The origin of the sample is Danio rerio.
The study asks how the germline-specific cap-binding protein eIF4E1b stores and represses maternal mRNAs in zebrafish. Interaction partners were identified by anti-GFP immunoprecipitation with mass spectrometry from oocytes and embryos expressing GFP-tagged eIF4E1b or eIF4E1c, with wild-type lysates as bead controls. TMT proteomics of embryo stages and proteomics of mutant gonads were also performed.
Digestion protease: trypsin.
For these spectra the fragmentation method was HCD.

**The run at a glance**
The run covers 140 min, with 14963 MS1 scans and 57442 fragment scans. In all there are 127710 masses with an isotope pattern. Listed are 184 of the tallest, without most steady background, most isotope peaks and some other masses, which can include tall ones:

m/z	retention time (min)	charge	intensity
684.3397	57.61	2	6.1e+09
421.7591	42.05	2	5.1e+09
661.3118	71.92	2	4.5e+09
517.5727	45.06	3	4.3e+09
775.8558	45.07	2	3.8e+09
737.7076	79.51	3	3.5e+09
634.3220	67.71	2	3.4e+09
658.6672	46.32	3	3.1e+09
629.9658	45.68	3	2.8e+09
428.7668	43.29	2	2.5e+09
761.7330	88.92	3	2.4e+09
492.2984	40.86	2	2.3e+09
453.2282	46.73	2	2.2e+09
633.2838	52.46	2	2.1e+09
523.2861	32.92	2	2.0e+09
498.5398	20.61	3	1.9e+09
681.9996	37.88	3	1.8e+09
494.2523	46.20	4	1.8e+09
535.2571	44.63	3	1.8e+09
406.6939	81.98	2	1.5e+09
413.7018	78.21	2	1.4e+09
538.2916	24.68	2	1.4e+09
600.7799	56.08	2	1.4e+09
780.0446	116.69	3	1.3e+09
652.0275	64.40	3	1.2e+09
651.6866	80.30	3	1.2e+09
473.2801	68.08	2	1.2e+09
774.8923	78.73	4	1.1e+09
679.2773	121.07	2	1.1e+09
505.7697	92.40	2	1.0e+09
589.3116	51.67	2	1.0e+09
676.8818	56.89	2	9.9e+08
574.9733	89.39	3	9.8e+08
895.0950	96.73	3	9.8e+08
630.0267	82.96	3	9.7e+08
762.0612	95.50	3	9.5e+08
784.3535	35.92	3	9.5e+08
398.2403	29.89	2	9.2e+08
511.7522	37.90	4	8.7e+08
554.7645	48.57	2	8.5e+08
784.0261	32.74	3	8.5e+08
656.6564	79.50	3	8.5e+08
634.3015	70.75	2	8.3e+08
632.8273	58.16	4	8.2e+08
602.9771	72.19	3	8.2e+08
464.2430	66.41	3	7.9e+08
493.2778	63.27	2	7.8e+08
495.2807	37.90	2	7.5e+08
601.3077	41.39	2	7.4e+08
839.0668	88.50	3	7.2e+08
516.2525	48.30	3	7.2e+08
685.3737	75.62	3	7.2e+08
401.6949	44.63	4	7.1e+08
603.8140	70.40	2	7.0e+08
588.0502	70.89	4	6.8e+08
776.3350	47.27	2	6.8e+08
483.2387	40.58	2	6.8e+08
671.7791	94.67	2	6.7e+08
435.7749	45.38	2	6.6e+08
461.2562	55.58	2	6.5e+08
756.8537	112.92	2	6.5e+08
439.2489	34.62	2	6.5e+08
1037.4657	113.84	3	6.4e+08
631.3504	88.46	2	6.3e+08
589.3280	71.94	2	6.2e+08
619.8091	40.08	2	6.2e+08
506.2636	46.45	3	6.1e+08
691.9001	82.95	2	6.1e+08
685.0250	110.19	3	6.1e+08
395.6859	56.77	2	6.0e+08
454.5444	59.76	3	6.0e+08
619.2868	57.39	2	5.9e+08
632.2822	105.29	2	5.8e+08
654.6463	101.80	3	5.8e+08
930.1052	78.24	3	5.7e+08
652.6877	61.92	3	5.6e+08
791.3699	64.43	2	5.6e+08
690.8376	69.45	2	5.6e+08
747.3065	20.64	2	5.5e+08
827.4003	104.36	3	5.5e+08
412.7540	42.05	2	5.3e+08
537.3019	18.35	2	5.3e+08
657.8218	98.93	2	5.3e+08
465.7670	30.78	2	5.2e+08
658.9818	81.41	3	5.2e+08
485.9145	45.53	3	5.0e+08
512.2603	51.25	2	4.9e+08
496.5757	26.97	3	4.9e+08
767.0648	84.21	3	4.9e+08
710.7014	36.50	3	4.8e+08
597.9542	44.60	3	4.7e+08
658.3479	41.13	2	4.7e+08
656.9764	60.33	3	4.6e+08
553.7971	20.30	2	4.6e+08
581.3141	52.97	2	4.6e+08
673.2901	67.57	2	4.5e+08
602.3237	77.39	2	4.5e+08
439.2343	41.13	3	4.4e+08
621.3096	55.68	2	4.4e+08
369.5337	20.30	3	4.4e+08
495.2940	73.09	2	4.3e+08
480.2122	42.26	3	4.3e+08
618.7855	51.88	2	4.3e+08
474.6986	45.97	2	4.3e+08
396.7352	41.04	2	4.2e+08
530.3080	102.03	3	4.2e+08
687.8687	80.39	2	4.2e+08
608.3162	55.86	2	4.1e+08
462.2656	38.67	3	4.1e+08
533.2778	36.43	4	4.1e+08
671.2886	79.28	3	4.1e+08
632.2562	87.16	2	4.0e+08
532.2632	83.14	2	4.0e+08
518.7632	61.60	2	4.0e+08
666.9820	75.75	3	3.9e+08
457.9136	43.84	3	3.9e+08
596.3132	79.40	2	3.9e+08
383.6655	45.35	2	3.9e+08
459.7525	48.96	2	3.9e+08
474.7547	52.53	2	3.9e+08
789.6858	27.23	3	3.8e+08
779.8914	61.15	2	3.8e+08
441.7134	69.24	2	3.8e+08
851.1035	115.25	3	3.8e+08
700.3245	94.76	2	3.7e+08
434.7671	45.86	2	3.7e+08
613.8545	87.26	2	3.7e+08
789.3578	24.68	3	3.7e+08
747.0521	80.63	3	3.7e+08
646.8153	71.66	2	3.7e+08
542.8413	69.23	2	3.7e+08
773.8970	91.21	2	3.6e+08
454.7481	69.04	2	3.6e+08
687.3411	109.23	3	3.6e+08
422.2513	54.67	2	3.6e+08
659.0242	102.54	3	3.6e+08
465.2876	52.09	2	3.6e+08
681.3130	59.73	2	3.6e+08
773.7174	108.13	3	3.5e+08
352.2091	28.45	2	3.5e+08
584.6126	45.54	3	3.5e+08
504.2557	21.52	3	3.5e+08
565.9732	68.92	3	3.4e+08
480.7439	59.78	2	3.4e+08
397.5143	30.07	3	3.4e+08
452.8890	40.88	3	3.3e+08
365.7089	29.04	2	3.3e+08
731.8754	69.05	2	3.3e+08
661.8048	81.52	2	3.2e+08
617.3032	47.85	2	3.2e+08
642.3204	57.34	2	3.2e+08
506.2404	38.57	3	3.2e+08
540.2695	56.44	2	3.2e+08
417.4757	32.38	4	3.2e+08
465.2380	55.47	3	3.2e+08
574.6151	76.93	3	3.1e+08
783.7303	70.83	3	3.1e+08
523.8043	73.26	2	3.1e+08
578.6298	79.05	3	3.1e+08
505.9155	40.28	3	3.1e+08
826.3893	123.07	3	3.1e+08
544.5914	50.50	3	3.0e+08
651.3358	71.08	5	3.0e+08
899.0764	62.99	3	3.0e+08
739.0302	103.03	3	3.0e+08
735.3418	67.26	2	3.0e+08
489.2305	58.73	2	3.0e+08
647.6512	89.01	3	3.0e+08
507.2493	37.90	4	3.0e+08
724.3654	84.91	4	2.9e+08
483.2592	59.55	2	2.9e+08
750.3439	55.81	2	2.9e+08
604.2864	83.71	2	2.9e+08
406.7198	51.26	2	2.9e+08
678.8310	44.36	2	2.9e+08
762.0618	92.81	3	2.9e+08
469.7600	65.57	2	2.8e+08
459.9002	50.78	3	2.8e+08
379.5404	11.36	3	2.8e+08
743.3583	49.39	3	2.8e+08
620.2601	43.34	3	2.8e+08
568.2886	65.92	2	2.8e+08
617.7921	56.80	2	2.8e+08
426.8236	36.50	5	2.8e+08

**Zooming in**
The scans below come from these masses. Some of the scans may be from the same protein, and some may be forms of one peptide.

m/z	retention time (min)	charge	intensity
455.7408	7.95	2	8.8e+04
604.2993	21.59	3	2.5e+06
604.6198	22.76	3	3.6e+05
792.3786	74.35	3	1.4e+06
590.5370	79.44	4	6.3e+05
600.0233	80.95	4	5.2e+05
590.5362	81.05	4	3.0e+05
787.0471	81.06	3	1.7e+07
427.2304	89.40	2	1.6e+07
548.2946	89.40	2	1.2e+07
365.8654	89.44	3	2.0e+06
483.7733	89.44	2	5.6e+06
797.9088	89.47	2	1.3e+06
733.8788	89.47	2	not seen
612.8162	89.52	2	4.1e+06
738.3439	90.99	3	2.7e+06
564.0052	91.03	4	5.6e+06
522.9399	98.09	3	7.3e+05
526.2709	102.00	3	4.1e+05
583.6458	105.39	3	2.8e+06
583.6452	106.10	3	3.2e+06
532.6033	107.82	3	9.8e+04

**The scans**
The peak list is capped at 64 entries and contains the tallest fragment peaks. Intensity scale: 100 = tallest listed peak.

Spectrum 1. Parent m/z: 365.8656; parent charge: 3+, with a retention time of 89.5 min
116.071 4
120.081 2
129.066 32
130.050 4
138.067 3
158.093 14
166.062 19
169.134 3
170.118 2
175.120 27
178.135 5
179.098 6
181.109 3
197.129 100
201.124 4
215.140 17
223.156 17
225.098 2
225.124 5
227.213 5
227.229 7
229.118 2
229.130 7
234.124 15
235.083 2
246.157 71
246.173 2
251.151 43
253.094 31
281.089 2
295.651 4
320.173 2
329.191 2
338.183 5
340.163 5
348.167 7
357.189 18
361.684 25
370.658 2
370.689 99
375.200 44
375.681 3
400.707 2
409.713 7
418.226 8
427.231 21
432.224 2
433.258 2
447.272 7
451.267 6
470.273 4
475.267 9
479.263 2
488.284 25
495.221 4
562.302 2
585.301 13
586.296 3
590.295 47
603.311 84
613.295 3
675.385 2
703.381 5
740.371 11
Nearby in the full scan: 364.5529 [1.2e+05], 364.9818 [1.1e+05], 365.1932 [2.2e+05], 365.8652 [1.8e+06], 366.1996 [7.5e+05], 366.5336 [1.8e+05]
Candidates:
#1 EILHDLEAR - very high
Protein: Myosin-9 isoform X1 (myh9b, A0AC58J082)
Explained peaks:
ion	m/z
y1-17	158.093
y1	175.120
y3-18^2	179.098
int. DL-28	201.124
a2	215.140
int. LH-28	223.156
int. HD-28	225.098
b2-18	225.124
int. DL	229.118
y2-17	229.130
y2	246.157
int. LH	251.151
int. HD	253.094
b5-18^2	295.651
y3-18	357.189
y6-18^2	361.684
y6^2	370.689
y3	375.200
y7-18^2	418.226
y7^2	427.231
y4-18	470.273
b4-18	475.267
int. ILHD	479.263
y4	488.284
int. HDLE	495.221
y5-18	585.301
b5-18	590.295
y5	603.311
b6-18	703.381
y6	740.371

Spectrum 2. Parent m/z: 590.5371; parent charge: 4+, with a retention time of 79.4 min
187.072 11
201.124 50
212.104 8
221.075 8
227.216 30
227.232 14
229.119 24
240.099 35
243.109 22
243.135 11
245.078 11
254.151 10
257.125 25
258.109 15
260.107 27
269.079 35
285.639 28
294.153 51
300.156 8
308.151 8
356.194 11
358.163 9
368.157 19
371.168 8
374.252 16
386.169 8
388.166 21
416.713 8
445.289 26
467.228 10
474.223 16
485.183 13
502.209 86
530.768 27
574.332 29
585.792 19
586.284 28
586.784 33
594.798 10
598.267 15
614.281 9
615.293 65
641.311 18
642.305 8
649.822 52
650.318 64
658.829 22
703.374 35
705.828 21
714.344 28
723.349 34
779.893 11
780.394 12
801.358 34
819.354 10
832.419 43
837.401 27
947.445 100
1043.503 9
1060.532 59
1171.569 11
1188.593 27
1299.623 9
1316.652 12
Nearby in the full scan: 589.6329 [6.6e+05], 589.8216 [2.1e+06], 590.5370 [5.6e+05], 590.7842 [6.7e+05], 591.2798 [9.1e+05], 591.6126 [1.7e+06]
Candidates: unassigned

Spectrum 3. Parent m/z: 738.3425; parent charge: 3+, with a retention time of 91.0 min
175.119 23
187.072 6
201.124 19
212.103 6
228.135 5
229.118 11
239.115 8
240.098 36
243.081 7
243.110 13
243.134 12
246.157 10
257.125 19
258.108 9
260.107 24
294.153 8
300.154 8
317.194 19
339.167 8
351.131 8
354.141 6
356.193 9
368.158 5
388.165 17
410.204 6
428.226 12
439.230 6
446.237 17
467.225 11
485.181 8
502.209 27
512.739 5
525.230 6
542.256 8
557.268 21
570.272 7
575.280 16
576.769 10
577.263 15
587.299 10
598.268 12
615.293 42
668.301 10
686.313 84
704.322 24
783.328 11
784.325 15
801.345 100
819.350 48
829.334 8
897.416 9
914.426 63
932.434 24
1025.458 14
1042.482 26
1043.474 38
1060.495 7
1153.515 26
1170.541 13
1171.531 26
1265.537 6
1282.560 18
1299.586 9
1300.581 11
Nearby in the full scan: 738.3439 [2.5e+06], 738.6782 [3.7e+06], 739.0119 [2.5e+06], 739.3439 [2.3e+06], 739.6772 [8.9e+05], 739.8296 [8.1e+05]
Candidates: unidentified

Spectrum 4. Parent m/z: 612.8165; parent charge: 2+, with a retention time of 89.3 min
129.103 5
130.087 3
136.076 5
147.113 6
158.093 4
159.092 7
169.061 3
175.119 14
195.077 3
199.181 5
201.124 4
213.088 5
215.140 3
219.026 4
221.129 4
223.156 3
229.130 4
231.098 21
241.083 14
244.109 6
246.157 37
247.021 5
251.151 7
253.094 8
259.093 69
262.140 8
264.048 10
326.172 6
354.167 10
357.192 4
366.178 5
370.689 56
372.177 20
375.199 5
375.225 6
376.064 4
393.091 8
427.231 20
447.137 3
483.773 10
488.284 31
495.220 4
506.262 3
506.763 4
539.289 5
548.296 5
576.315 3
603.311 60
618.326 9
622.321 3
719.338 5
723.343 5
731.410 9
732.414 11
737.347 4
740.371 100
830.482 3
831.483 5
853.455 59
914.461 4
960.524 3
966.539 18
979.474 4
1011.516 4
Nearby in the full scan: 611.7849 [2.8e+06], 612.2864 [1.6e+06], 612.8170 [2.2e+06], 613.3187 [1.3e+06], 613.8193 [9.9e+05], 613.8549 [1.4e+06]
Compared with scan 1, this peptide measures about 129.04 Da heavier. Recurring here: scan 1's y1, y2, y3, y4, y5, y6, y6^2 and y7^2.
Candidates:
#1 EEILHDLEAR - very high
Protein: Myosin-9 isoform X1 (myh9b, A0AC58J082)
Explained peaks:
ion	m/z
y1-17	158.093
y1	175.119
int. LH-28	223.156
y2-17	229.130
a2	231.098
b2-18	241.083
y2	246.157
int. LH	251.151
int. HD	253.094
b2	259.093
b3-18	354.167
y3-18	357.192
int. LHD	366.178
y6^2	370.689
b3	372.177
y3	375.199
y7^2	427.231
y8^2	483.773
y4	488.284
int. HDLE	495.220
y9-18^2	539.289
y9^2	548.296
y5	603.311
b5	622.321
b6-18	719.338
y6-17	723.343
b6	737.347
y6	740.371
y7	853.455
y8	966.539
b8	979.474

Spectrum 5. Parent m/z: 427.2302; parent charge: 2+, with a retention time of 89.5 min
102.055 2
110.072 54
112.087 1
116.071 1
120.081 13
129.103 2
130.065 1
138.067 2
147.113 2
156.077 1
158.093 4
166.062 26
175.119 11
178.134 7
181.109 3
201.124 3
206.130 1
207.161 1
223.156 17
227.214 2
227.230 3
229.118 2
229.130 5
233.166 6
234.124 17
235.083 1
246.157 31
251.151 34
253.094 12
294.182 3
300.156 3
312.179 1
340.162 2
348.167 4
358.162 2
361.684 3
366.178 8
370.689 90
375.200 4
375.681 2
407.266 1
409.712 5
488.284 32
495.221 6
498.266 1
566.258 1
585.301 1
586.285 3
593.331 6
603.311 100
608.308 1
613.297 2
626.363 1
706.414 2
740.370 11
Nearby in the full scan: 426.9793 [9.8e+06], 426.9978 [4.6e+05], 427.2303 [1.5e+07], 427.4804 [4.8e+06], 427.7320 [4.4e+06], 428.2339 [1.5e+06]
Against scan 1, the neutral mass is about 242.13 Da lighter. Recurring here: that scan's y1, y2, y3, y4, y5, y6 and y6^2.
Candidates:
#1 LHDLEAR - very high
Protein: Myosin-9 isoform X1 (myh9b, A0AC58J082)
Explained peaks:
ion	m/z
E immonium	102.055
H immonium	110.072
R-17 immonium	112.087
y1-17	158.093
y1	175.119
int. DL-28	201.124
a2	223.156
int. DL	229.118
y2-17	229.130
y2	246.157
b2	251.151
int. HD	253.094
b3-18	348.167
int. DLE	358.162
y6-18^2	361.684
b3	366.178
y6^2	370.689
y3	375.200
y4	488.284
int. HDLE	495.221
y5-18	585.301
y5-17	586.285
y5	603.311
b5	608.308
y6	740.370

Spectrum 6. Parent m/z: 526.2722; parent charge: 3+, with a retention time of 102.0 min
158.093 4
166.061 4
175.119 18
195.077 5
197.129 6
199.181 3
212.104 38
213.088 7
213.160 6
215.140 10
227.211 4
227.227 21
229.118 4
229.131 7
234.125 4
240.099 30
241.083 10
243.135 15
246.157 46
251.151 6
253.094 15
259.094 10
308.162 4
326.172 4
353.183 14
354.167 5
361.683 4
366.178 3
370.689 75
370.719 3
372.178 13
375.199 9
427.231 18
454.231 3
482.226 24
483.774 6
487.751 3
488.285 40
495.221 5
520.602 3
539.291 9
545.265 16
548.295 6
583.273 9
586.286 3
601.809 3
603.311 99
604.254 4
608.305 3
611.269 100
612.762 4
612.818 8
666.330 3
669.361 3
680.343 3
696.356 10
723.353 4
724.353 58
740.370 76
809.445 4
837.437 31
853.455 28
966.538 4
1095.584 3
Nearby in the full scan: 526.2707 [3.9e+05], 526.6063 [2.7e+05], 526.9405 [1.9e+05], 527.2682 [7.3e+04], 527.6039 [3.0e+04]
Candidates:
#1 QE(-h2o)LEEILHDLEAR - low
#2 QELE(-h2o)EILHDLEAR - very low
#3 QELEE(-h2o)ILHDLEAR - very low
Positional isomers that this scan does not fully resolve.
Protein: Myosin-9 isoform X1 (myh9b, A0AC58J082)
Explained peaks (top candidate):
ion	m/z
y1-17	158.093
y1	175.119
a2	212.104
int. LE-28	215.140
int. DL	229.118
y2-17	229.131
b2	240.099
int. EE-18	241.083
int. LE	243.135
y2	246.157
int. LH	251.151
int. HD	253.094
int. EE	259.094
b3	353.183
int. E(-h2o)LE	354.167
y6-18^2	361.683
int. LHD	366.178
y6^2	370.689
int. LEE	372.178
y3	375.199
y7^2	427.231
a4	454.231
b4	482.226
y8^2	483.774
b8^2	487.751
y4	488.285
int. HDLE	495.221
y9-18^2	539.291
b9^2	545.265
y9^2	548.295
a5	583.273
y5-17	586.286
b10^2	601.809
y5	603.311
b5	611.269
y10^2	612.818
b11^2	666.330
y11^2	669.361
a6	696.356
b6	724.353
y6	740.370
a7	809.445
b7	837.437
y7	853.455
y8	966.538
y9	1095.584

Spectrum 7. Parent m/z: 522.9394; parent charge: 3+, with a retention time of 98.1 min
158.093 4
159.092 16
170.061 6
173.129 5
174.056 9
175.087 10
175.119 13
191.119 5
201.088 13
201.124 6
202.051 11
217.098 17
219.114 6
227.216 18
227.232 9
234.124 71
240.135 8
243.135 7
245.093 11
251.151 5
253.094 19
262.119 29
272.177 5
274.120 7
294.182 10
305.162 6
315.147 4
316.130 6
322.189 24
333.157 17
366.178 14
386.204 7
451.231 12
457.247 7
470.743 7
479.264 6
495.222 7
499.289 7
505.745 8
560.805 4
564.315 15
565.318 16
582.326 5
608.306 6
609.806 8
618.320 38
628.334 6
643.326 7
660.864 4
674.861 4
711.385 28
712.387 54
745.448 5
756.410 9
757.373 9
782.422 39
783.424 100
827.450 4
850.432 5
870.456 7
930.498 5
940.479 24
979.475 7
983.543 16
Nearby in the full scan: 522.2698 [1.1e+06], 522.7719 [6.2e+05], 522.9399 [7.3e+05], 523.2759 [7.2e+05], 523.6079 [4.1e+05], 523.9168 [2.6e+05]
Candidates:
#1 KQELEEILHDLEA - high
Protein: Myosin-9 isoform X1 (myh9b, A0AC58J082)
Explained peaks:
ion	m/z
y2-18	201.088
b2-17	240.135
b3	386.204
b4	499.289
b9^2	560.805
b10-17^2	609.806
b10^2	618.320
b5	628.334
b11^2	674.861
b6	757.373
b7	870.456
b8	983.543

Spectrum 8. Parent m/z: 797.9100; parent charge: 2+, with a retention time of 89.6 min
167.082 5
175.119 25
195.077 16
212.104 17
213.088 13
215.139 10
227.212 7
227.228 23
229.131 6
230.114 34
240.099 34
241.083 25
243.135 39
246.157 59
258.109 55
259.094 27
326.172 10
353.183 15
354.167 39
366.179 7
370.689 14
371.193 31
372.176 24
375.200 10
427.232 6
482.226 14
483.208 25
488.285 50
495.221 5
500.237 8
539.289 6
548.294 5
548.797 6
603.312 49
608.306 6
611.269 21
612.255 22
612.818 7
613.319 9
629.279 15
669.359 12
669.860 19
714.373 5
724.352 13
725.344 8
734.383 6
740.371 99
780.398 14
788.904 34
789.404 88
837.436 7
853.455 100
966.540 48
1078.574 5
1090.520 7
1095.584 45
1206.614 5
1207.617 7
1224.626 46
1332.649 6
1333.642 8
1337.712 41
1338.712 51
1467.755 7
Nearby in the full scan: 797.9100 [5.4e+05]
Compared with scan 4, the neutral mass is about 370.19 Da heavier. The peaks in common include scan 4's y4, y5, y6, y6^2, y7, y7^2, y8 and y9^2. Moved by the same mass: scan 4's b2 to 629.279 (b5 here).
Candidates:
#1 QELEEILHDLEAR - very high
Protein: Myosin-9 isoform X1 (myh9b, A0AC58J082)
Explained peaks:
ion	m/z
y1	175.119
int. EL-28	215.139
y2-17	229.131
a2	230.114
b2-18	240.099
b2-17	241.083
int. EL	243.135
y2	246.157
b2	258.109
int. EE	259.094
b3-18	353.183
b3-17	354.167
int. LHD	366.179
y6^2	370.689
b3	371.193
int. ELE	372.176
y3	375.200
y7^2	427.232
b4-18	482.226
b4-17	483.208
y4	488.285
int. HDLE	495.221
b4	500.237
y9-18^2	539.289
y9^2	548.294
y9^2 iso1	548.797
y5	603.312
b5-18	611.269
b5-17	612.255
y10^2	612.818
y10^2 iso1	613.319
b5	629.279
y11^2	669.359
y11^2 iso1	669.860
b6-18	724.352
b6-17	725.344
y6	740.371
prec-18^2	788.904
prec-17^2	789.404
b7-18	837.436
y7	853.455
y8	966.540
y9	1095.584
y10-18	1206.614
y10	1224.626
y11	1337.712
y11 iso1	1338.712

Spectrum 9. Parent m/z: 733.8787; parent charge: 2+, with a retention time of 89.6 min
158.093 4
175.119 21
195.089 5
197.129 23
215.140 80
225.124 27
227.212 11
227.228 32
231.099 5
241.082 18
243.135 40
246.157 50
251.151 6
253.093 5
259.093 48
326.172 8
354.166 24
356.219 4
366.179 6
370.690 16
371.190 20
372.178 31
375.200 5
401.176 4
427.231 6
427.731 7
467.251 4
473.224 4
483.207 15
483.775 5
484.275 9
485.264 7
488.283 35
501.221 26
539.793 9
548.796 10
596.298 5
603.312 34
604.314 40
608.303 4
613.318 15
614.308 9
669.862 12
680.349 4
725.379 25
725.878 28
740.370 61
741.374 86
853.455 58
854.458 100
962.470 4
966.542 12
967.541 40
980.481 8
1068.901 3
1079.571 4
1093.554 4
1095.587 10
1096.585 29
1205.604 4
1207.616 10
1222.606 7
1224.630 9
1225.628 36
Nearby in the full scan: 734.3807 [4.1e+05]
Against scan 8, this peptide measures about 128.06 Da lighter. Shared peaks include scan 8's y5, y6, y6^2, y7, y7^2, y8, y9 and y10. Moved by the same mass: scan 8's b3 to 243.135 (b2 here), b4 to 372.178 (b3 here), b5 to 501.221 (b4 here).
Candidates:
#1 ELEEILHDLEAR - very high
Protein: Myosin-9 isoform X1 (myh9b, A0AC58J082)
Explained peaks:
ion	m/z
y1-17	158.093
y1	175.119
a2	215.140
b2-18	225.124
int. EE-28	231.099
int. EE-18	241.082
b2	243.135
y2	246.157
int. LH	251.151
int. HD	253.093
int. EE	259.093
b3-18	354.166
int. EIL	356.219
int. LHD	366.179
y6^2	370.690
b3	372.178
y3	375.200
y7^2	427.231
a4	473.224
b4-18	483.207
y8^2	483.775
int. LEEI	485.264
y4	488.283
b4	501.221
b5-18	596.298
y5	603.312
b5	614.308
y6	740.370
y7	853.455
y8	966.542
y9	1095.587
y10	1224.630

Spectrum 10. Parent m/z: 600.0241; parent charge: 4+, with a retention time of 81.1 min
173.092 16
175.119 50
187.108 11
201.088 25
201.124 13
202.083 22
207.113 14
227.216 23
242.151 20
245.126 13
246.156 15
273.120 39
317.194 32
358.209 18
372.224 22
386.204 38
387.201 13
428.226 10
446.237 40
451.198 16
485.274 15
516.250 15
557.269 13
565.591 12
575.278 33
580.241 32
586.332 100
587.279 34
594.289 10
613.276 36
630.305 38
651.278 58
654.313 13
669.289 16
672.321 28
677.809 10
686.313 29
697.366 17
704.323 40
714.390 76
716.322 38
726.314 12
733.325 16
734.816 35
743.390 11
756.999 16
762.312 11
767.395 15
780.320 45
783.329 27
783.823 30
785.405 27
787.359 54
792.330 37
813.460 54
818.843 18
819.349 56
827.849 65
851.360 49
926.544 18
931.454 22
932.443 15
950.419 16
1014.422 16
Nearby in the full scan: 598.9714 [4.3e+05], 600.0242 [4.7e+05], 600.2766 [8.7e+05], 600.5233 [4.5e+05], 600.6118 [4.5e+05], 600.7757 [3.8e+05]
Candidates:
#1 KMQQNIADLEQQLDEEEAAR with a calcium ion in place of two protons (+37.947 Da); the site is not settled - high
Protein: Myosin-9 isoform X1 (myh9b, A0AC58J082)
Explained peaks:
ion	m/z
y1	175.119
y2	246.156
y3	317.194
y4-18	428.226
y4	446.237
y5-18	557.269
y5	575.278
b5-17	613.276
b5	630.305
y6-18	686.313
y6	704.323
b12^2	733.325
y12^2	734.816
b6	743.390
y13-18^2	783.329
y13-17^2	783.823
y13^2	792.330
y14-18^2	818.843
y7	819.349
y14^2	827.849

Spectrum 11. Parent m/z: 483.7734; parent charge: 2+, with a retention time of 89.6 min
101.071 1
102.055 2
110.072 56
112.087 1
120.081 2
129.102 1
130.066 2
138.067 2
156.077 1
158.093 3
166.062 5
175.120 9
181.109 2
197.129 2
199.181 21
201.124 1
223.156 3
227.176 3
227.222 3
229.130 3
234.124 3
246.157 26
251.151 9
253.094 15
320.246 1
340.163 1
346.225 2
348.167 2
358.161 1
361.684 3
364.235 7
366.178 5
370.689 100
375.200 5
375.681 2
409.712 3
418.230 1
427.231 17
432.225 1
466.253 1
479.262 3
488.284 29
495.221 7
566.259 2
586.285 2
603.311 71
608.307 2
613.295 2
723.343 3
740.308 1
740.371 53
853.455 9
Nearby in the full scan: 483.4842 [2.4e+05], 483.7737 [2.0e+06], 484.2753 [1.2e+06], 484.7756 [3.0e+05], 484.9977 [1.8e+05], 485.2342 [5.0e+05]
Compared with scan 5, the neutral mass is about 113.09 Da heavier. The peaks in common include scan 5's y1, y2, y3, y4, y5, y6 and y6^2. Moved by the same mass: that scan's b2 to 364.235 (b3 here), b3 to 479.262 (b4 here).
Candidates:
#1 ILHDLEAR - very high
Protein: Myosin-9 isoform X1 (myh9b, A0AC58J082)
Explained peaks:
ion	m/z
E immonium	102.055
H immonium	110.072
R-17 immonium	112.087
y1-17	158.093
y1	175.120
a2	199.181
int. LH-28	223.156
b2	227.176
y2-17	229.130
y2	246.157
int. LH	251.151
int. HD	253.094
b3-18	346.225
int. DLE	358.161
y6-18^2	361.684
b3	364.235
int. LHD	366.178
y6^2	370.689
y3	375.200
y7-18^2	418.230
y7^2	427.231
b4	479.262
y4	488.284
int. HDLE	495.221
y5-17	586.285
y5	603.311
y6-17	723.343
y6	740.371
y7	853.455

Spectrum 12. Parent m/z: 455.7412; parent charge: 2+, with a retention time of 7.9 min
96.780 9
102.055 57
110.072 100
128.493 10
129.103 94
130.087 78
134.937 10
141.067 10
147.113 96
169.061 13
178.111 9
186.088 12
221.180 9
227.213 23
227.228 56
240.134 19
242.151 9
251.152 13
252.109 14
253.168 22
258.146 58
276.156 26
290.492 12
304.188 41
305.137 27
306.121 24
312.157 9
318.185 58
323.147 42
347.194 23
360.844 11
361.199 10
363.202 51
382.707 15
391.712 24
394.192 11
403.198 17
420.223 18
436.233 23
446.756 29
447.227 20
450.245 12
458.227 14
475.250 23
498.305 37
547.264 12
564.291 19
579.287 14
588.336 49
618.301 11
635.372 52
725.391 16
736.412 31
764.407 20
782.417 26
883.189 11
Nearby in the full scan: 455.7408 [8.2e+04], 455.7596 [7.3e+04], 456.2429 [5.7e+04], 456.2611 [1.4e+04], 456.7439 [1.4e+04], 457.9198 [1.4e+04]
Candidates:
#1 ANHLQAEK - very high
Protein: Myosin-9 isoform X1 (myh9b, A0AC58J082)
Explained peaks:
ion	m/z
E immonium	102.055
H immonium	110.072
y1-18	129.103
y1-17	130.087
y1	147.113
b2-17	169.061
b2	186.088
int. LQ	242.151
int. HL	251.152
int. NH	252.109
y2-18	258.146
y2	276.156
b3-18	305.137
b3-17	306.121
b3	323.147
y3	347.194
y6^2	363.202
y7^2	420.223
b4	436.233
prec-17^2	447.227
int. HLQA	450.245
y4-17	458.227
y4	475.250
b5-17	547.264
b5	564.291
y5	588.336
b6-17	618.301
y6	725.391

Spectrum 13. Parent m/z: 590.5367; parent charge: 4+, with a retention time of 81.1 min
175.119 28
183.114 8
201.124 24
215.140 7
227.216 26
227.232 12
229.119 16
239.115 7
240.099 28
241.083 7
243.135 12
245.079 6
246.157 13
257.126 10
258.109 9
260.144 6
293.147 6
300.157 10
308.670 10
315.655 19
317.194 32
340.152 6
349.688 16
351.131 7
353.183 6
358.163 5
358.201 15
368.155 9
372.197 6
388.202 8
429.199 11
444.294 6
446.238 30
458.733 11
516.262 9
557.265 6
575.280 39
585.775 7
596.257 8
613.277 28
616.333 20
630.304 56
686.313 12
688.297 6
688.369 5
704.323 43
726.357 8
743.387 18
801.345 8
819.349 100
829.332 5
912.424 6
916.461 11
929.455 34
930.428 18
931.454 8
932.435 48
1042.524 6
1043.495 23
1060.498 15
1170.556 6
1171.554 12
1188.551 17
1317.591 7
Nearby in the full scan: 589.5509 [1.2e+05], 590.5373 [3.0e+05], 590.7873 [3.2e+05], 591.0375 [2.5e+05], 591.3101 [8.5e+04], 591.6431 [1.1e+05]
Compared with scan 10, this peptide measures about 37.95 Da lighter. Shared peaks include scan 10's b6, y1, y2, y3, y4, y5, y6 and y7.
Candidates:
#1 KMQQNIADLEQQLDEEEAAR - very high
Protein: Myosin-9 isoform X1 (myh9b, A0AC58J082)
Explained peaks:
ion	m/z
y1	175.119
int. DL-28	201.124
int. LE-28	215.140
int. DL	229.119
int. EQ-18	240.099
int. LE	243.135
int. DE	245.079
y2	246.157
int. QQ	257.126
int. EQ	258.109
b2	260.144
int. IAD	300.157
b5^2	315.655
y3	317.194
int. DLE-18	340.152
int. DLE	358.163
b6^2	372.197
b3	388.202
int. ADLE	429.199
y4	446.238
b4	516.262
y5-18	557.265
y5	575.280
y10-18^2	585.775
b5-17	613.277
b5	630.304
y6-18	686.313
y6	704.323
b6-17	726.357
b6	743.387
y7-18	801.345
y7	819.349
b8-17	912.424
b8	929.455
y8	932.435
y9	1060.498
y10	1188.551
y11	1317.591

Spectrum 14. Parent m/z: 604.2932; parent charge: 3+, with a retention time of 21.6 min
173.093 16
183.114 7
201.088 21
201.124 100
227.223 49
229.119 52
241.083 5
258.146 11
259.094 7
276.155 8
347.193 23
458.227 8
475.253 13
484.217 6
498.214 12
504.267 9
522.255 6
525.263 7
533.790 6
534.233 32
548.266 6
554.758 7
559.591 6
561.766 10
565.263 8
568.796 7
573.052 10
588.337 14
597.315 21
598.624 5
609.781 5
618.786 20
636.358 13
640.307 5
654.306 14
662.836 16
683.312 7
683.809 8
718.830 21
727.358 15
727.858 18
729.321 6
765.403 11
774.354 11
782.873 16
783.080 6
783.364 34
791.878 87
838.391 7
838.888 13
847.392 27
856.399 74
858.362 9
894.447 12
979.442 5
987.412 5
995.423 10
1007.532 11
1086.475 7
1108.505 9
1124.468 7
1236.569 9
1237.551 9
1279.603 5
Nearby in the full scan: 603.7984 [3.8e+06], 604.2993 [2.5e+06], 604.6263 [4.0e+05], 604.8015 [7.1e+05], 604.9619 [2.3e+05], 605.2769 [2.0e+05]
Relative to scan 12, the neutral mass is about 900.39 Da heavier. The peaks in common include scan 12's y2, y3, y4 and y5. Shifted by that mass: scan 12's b2 to 1086.475 (b9 here).
Candidates:
#1 VEEEEERANHLQAEK - very high
Protein: Myosin-9 isoform X1 (myh9b, A0AC58J082)
Explained peaks:
ion	m/z
int. AE-28	173.093
int. AE	201.088
a2	201.124
b2	229.119
int. EE-18	241.083
y2-18	258.146
int. EE	259.094
y2	276.155
y3	347.193
y4-17	458.227
y4	475.253
y9^2	533.790
y5	588.337
y11^2	662.836
y12^2	727.358
y12^2 iso1	727.858
y13-18^2	782.873
y13-17^2	783.364
y13^2	791.878
y14-18^2	847.392
y14^2	856.399
b9	1086.475

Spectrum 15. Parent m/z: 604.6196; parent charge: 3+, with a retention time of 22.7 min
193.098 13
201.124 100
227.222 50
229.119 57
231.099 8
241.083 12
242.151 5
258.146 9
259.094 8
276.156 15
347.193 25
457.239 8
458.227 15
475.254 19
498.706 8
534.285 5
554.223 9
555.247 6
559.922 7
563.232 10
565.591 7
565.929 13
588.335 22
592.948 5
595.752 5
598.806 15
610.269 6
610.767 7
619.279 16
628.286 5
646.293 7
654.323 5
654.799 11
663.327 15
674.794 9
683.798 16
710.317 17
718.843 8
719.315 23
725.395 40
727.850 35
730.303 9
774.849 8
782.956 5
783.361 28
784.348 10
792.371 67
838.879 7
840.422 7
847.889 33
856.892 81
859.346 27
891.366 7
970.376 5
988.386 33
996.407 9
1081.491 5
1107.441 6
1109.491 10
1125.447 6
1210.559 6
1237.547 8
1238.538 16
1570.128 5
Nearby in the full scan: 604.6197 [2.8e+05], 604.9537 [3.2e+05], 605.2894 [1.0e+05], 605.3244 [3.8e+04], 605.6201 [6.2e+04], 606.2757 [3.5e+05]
Against scan 14, this peptide measures about 0.98 Da heavier. Recurring here: scan 14's b2, y2, y3, y4 and y5. Shifted by that mass, divided by the ion's charge: scan 14's y9^2 to 534.285, y11^2 to 663.327, y12^2 to 727.850, y13^2 to 792.371, y14^2 to 856.892.
Candidates:
#1 VEEEEERAN(deam)HLQAEK - very high
Protein: Myosin-9 isoform X1 (myh9b, A0AC58J082)
Explained peaks:
ion	m/z
a2	201.124
b2	229.119
int. EE-28	231.099
int. EE-18	241.083
int. LQ	242.151
y2-18	258.146
int. EE	259.094
y2	276.156
y3	347.193
y4-18	457.239
y4-17	458.227
y4	475.254
y9^2	534.285
y5	588.335
y10^2	598.806
y11-18^2	654.323
y11^2	663.327
y12-18^2	718.843
y6	725.395
y12^2	727.850
y13-18^2	783.361
y13^2	792.371
y7	840.422
y14-18^2	847.889
y14^2	856.892

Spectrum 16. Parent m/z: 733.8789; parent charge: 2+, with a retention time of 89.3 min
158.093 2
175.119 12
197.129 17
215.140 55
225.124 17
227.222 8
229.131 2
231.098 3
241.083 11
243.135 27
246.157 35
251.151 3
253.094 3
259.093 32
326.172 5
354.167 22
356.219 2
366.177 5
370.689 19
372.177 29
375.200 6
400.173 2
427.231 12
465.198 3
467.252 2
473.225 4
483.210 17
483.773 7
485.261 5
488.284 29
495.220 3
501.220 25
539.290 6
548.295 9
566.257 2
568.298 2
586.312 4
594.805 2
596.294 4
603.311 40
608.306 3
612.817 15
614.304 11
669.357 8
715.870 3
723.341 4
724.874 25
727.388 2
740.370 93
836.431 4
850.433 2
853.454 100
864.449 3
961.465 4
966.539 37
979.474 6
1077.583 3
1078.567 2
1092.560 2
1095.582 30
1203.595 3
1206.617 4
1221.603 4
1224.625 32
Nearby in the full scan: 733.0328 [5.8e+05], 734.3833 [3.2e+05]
The same precursor as scan 9 and at about the same time. The peaks in common include that scan's y6, y6^2, y7, y7^2, y8, y8^2, y9 and y10.
Candidates:
#1 ELEEILHDLEAR - very high
Protein: Myosin-9 isoform X1 (myh9b, A0AC58J082)
Explained peaks:
ion	m/z
y1-17	158.093
y1	175.119
a2	215.140
b2-18	225.124
y2-17	229.131
int. EE-28	231.098
int. EE-18	241.083
b2	243.135
y2	246.157
int. LH	251.151
int. HD	253.094
int. EE	259.093
b3-18	354.167
int. EIL	356.219
int. LHD	366.177
y6^2	370.689
b3	372.177
y3	375.200
y7^2	427.231
a4	473.225
b4-18	483.210
y8^2	483.773
int. LEEI	485.261
y4	488.284
int. HDLE	495.220
b4	501.220
y9-18^2	539.290
y9^2	548.295
a5	586.312
b5-18	596.294
y5	603.311
y10^2	612.817
b5	614.304
y11^2	669.357
y6-17	723.341
prec-18^2	724.874
b6	727.388
y6	740.370
y7-17	836.431
y7	853.454
b7	864.449
b8-18	961.465
y8	966.539
b8	979.474
b9	1092.560
y9	1095.582
b10-18	1203.595
y10-18	1206.617
b10	1221.603
y10	1224.625

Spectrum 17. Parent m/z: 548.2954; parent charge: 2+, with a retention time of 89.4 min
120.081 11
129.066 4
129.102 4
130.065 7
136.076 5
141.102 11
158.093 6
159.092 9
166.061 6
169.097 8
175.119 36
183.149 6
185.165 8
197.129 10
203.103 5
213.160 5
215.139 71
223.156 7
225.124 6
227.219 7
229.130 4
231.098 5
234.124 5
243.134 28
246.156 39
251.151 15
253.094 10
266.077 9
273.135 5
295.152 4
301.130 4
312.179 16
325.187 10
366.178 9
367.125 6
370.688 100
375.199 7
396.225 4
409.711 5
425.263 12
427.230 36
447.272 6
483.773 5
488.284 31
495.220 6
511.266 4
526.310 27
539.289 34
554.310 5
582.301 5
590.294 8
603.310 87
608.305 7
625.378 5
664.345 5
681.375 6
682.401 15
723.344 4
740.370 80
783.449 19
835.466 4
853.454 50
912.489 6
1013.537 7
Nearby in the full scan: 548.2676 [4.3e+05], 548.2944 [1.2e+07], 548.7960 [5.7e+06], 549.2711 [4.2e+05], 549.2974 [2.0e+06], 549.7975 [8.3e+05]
Same neutral mass as scan 1, in a different charge state and at about the same time. Shared peaks include that scan's y1, y2, y3, y4, y5, y6, y6^2 and y7^2.
Candidates:
#1 EILHDLEAR - very high
Protein: Myosin-9 isoform X1 (myh9b, A0AC58J082)
Explained peaks:
ion	m/z
y1-17	158.093
y1	175.119
a2	215.139
int. LH-28	223.156
b2-18	225.124
y2-17	229.130
b2	243.134
y2	246.156
int. LH	251.151
int. HD	253.094
int. LHD	366.178
y6^2	370.688
y3	375.199
y7^2	427.230
y8^2	483.773
y4	488.284
int. HDLE	495.220
prec-18^2	539.289
b5-18	590.294
y5	603.310
b5	608.305
y6-17	723.344
y6	740.370
y7	853.454

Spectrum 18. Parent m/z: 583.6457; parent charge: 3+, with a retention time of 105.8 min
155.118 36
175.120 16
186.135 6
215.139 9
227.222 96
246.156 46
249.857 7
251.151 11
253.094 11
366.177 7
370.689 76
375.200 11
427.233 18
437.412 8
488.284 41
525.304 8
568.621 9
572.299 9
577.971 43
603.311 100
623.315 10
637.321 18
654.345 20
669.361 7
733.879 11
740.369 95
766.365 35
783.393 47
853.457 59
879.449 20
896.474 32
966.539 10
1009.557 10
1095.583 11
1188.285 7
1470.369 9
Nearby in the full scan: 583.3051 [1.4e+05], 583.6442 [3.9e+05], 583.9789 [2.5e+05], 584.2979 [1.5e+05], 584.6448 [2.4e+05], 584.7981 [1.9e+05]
Relative to scan 8, this peptide measures about 154.11 Da heavier. The peaks in common include that scan's y5, y6, y6^2, y7, y7^2, y8, y9 and y11^2. Moved by the same mass: scan 8's b3 to 525.304 (b4 here), b4 to 654.345 (b5 here), b5 to 783.393 (b6 here).
Candidates:
#1 (+26)-KQELEEILHDLEAR - high
Protein: Myosin-9 isoform X1 (myh9b, A0AC58J082)
Explained peaks:
ion	m/z
b1	155.118
y1	175.120
y2	246.156
int. LH	251.151
int. HD	253.094
int. LHD	366.177
y6^2	370.689
y3	375.200
y7^2	427.233
y4	488.284
b4	525.304
prec-17^3	577.971
y5	603.311
b5-17	637.321
b5	654.345
y11^2	669.361
y12^2	733.879
y6	740.369
b6-17	766.365
b6	783.393
y7	853.457
b7-17	879.449
b7	896.474
y8	966.539
b8	1009.557
y9	1095.583

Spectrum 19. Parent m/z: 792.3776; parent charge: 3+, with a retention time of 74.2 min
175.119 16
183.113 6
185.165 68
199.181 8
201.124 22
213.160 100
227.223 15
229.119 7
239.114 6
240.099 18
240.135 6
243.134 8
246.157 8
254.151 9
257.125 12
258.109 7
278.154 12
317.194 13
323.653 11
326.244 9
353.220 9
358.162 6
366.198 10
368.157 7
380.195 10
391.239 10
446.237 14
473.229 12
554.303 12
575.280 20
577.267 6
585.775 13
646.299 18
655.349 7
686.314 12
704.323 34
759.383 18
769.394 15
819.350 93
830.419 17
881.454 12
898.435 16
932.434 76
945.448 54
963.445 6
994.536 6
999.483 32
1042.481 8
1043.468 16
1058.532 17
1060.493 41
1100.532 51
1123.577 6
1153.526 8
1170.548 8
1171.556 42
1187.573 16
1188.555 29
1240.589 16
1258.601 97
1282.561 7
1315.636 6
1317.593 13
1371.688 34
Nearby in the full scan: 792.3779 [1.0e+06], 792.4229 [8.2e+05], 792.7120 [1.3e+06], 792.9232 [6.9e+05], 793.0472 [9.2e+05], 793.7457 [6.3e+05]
Relative to scan 13, the neutral mass is about 15.99 Da heavier. The peaks in common include that scan's y4, y5, y6, y7, y8, y9, y10 and y11. Moved by the same mass, divided by the ion's charge: that scan's b5 to 646.299, b5^2 to 323.653, b6 to 759.383, b6^2 to 380.195, b8 to 945.448.
Candidates:
#1 KM(ox)QQNIADLEQQLDEEEAAR - very high
Protein: Myosin-9 isoform X1 (myh9b, A0AC58J082)
Explained peaks:
ion	m/z
y1	175.119
int. DL-28	201.124
int. DL	229.119
int. EQ-18	240.099
int. LE	243.134
y2	246.157
int. QQ	257.125
int. EQ	258.109
y3	317.194
b5^2	323.653
int. DLE	358.162
b6^2	380.195
y4	446.237
b8^2	473.229
y5	575.280
b10-17^2	585.775
b5	646.299
y6-18	686.314
y6	704.323
b6	759.383
y7	819.350
b7	830.419
b8-64	881.454
y8	932.434
b8	945.448
b9-64	994.536
y9-18	1042.481
y9-17	1043.468
b9	1058.532
y9	1060.493
b10-64	1123.577
b10-17	1170.548
b10	1187.573
y10	1188.555
b11	1315.636
y11	1317.593
Further peaks fit a co-eluting peptide: VLISATTENTYLMK, charge 2, m/z 792.42; its peaks: b2 213.160, y2 278.154, b3 326.244, y3 391.239, y4 554.303, y5 655.349, y6 769.394, y7 898.435, y8 999.483, y9 1100.532, y11 1258.601, y12 1371.688

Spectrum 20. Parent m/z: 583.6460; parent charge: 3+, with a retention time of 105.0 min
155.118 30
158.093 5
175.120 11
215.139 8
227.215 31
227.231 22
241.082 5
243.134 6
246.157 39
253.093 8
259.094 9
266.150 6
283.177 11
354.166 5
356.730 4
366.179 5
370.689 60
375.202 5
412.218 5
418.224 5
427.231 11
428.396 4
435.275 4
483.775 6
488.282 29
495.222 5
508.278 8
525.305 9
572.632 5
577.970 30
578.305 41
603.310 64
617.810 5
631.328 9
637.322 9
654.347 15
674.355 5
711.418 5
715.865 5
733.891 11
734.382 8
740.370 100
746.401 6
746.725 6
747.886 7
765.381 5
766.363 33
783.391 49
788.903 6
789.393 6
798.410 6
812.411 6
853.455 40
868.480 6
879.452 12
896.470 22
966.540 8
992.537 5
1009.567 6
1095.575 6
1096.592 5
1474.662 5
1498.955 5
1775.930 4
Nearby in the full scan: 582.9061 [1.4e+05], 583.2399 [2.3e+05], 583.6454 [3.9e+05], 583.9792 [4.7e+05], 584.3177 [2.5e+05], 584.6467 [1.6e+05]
Same precursor as scan 18. Shared peaks include that scan's y4, y5, y6, y6^2, y7, y7^2, y8 and y9.
Candidates:
#1 (+26)-KQELEEILHDLEAR - high
Protein: Myosin-9 isoform X1 (myh9b, A0AC58J082)
Explained peaks:
ion	m/z
b1	155.118
y1-17	158.093
y1	175.120
int. EL-28	215.139
int. EE-18	241.082
int. EL	243.134
y2	246.157
int. HD	253.093
int. EE	259.094
b2-17	266.150
b2	283.177
int. LHD	366.179
y6^2	370.689
y3	375.202
b3	412.218
y7-18^2	418.224
y7^2	427.231
y8^2	483.775
y4	488.282
int. HDLE	495.222
b4-17	508.278
b4	525.305
prec-17^3	577.970
prec-17^3 iso1	578.305
y5	603.310
b10^2	631.328
b5-17	637.322
b5	654.347
y6	740.370
b6-18	765.381
b6-17	766.363
b6	783.391
y13-18^2	788.903
y13-17^2	789.393
y7	853.455
a7	868.480
b7-17	879.452
b7	896.470
y8	966.540
b8-17	992.537
b8	1009.567
y9	1095.575

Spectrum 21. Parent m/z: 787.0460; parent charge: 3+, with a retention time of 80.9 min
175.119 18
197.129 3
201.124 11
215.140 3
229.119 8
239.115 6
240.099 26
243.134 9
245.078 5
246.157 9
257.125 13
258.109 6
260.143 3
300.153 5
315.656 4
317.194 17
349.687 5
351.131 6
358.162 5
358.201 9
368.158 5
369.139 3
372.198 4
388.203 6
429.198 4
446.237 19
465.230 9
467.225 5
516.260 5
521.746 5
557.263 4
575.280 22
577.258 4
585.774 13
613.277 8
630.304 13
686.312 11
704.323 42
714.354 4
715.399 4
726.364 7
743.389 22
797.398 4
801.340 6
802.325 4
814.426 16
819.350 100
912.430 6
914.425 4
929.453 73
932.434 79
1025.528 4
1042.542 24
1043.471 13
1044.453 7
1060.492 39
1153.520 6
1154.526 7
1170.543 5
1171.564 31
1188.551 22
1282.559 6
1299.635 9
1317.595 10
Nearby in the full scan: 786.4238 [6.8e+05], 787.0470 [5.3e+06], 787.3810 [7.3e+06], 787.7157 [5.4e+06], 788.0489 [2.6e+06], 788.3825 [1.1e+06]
The same neutral mass as scan 13, at another charge and at about the same time. Shared peaks include that scan's y4, y5, y6, y7, y8, y9, y10 and y11.
Candidates:
#1 KMQQNIADLEQQLDEEEAAR - very high
Protein: Myosin-9 isoform X1 (myh9b, A0AC58J082)
Explained peaks:
ion	m/z
y1	175.119
int. DL-28	201.124
int. LE-28	215.140
int. DL	229.119
int. EQ-18	240.099
int. LE	243.134
int. DE	245.078
y2	246.157
int. QQ	257.125
int. EQ	258.109
b2	260.143
int. IAD	300.153
b5^2	315.656
y3	317.194
int. DLE	358.162
b6^2	372.198
b3	388.203
int. ADLE	429.198
y4	446.237
b8^2	465.230
b4	516.260
y9-18^2	521.746
y5-18	557.263
y5	575.280
y10-18^2	585.774
b5-17	613.277
b5	630.304
y6-18	686.312
y6	704.323
b12^2	714.354
b6-17	726.364
b6	743.389
b7-17	797.398
y7-18	801.340
y7-17	802.325
b7	814.426
y7	819.350
b8-17	912.430
y8-18	914.425
b8	929.453
y8	932.434
b9	1042.542
y9-17	1043.471
y9	1060.492
y10-18	1170.543
y10	1188.551
b11	1299.635
y11	1317.595

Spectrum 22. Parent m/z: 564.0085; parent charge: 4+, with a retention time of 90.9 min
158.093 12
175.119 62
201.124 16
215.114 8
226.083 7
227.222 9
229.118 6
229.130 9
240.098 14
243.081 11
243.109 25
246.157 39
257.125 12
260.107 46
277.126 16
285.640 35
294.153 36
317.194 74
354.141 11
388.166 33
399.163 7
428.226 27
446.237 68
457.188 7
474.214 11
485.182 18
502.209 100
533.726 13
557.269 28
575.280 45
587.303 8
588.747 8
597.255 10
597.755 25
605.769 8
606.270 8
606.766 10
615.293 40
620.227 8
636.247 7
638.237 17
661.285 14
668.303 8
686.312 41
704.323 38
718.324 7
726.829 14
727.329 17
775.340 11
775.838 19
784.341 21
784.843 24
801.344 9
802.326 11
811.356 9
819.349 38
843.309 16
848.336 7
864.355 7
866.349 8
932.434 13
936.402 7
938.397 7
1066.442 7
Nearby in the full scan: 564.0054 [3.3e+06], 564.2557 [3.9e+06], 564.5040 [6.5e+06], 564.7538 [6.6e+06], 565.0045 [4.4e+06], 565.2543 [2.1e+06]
Relative to scan 21, this peptide measures about 106.11 Da lighter. Recurring here: that scan's y1, y2, y3, y4, y5, y6, y7 and y8.
Candidates:
#1 MQQNIADLEQQLDEEEAAR with a sodium ion in place of a proton (+21.982 Da) (unlocalised) - high
Protein: Myosin-9 isoform X1 (myh9b, A0AC58J082)
Explained peaks:
ion	m/z
y1-17	158.093
y1	175.119
int. DL-28	201.124
int. QN-28	215.114
int. DL	229.118
y2-17	229.130
b2-17	243.081
int. QN	243.109
y2	246.157
int. QQ	257.125
b2	260.107
y3	317.194
b3	388.166
y4-18	428.226
y4	446.237
a4	474.214
b4-17	485.182
b4	502.209
y5-18	557.269
y5	575.280
a5	587.303
b5	615.293
y11-18^2	661.285
y6-18	686.312
y6	704.323
y12-17^2	718.324
y12^2	726.829
y12^2 iso1	727.329
y13-18^2	775.340
y13-17^2	775.838
y13^2	784.341
y13^2 iso1	784.843
y7-17	802.326
y14-17^2	811.356
y7	819.349
y8	932.434

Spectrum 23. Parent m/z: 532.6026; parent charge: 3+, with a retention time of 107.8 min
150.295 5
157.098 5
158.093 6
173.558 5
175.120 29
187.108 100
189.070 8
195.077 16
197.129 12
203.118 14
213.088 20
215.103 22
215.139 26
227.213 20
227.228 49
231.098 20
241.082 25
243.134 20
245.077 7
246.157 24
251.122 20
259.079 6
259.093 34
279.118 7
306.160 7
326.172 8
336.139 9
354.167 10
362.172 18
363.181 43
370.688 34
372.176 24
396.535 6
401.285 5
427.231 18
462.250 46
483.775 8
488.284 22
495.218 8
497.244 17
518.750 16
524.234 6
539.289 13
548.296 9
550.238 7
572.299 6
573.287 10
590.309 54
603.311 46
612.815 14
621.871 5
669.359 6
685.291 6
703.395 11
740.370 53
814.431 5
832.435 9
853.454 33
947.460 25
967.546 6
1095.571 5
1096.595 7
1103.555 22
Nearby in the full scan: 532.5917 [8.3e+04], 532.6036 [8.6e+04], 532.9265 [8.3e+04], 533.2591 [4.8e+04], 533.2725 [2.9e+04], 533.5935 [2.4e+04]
Relative to scan 8, the neutral mass is about 0.98 Da heavier. Recurring here: scan 8's y6, y6^2, y7, y7^2, y9, y9^2, y10^2 and y11^2. Moved by the same mass: that scan's b2 to 259.093, b3 to 372.176.
Candidates:
#1 Q(deam)ELEEILHDLEAR - very high
Protein: Myosin-9 isoform X1 (myh9b, A0AC58J082)
Explained peaks:
ion	m/z
y1-17	158.093
y1	175.120
int. EL-28	215.139
a2	231.098
b2-18	241.082
int. EL	243.134
y2	246.157
b2	259.093
b3-18	354.167
y6-17^2	362.172
y6^2	370.688
b3	372.176
y7^2	427.231
y8^2	483.775
y4	488.284
int. HDLE	495.218
b8^2	497.244
y9-18^2	539.289
y9^2	548.296
y5	603.311
y10^2	612.815
y11^2	669.359
y6	740.370
y7	853.454
y9	1095.571

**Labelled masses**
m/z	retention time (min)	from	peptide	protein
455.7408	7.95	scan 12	ANHLQAEK	myh9b
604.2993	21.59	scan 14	VEEEEERANHLQAEK	myh9b
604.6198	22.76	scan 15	VEEEEERAN(deam)HLQAEK	myh9b
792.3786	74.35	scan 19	KM(ox)QQNIADLEQQLDEEEAAR	myh9b
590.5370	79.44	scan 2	unknown	-
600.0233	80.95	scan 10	KMQQNIADLEQQLDEEEAAR with a calcium ion in place of two protons (+37.947 Da); the site is not settled	myh9b
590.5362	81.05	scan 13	KMQQNIADLEQQLDEEEAAR	myh9b
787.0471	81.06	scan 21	KMQQNIADLEQQLDEEEAAR	myh9b
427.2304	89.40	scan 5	LHDLEAR	myh9b
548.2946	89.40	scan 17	EILHDLEAR	myh9b
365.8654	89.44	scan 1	EILHDLEAR	myh9b
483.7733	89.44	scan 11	ILHDLEAR	myh9b
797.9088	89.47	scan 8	QELEEILHDLEAR	myh9b
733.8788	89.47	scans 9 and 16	ELEEILHDLEAR	myh9b
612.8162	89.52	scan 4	EEILHDLEAR	myh9b
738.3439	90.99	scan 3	unknown	-
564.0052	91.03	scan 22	MQQNIADLEQQLDEEEAAR + a sodium ion in place of a proton (+21.982 Da) (site open)	myh9b
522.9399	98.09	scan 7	KQELEEILHDLEA	myh9b
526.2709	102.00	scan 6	QE(-h2o)LEEILHDLEAR (site uncertain)	myh9b
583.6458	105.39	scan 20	(+26)-KQELEEILHDLEAR	myh9b
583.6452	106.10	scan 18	(+26)-KQELEEILHDLEAR	myh9b
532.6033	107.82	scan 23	Q(deam)ELEEILHDLEAR	myh9b

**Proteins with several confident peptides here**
- Scans 1, 4, 5, 6, 7, 8, 9, 10, 11, 12, 13, 14, 15, 16, 17, 18, 19, 20, 21, 22 and 23: 12 peptides of Myosin-9 isoform X1 (myh9b, A0AC58J082). These scans cover residues 913-941 and 943-962 of its 1960 residues.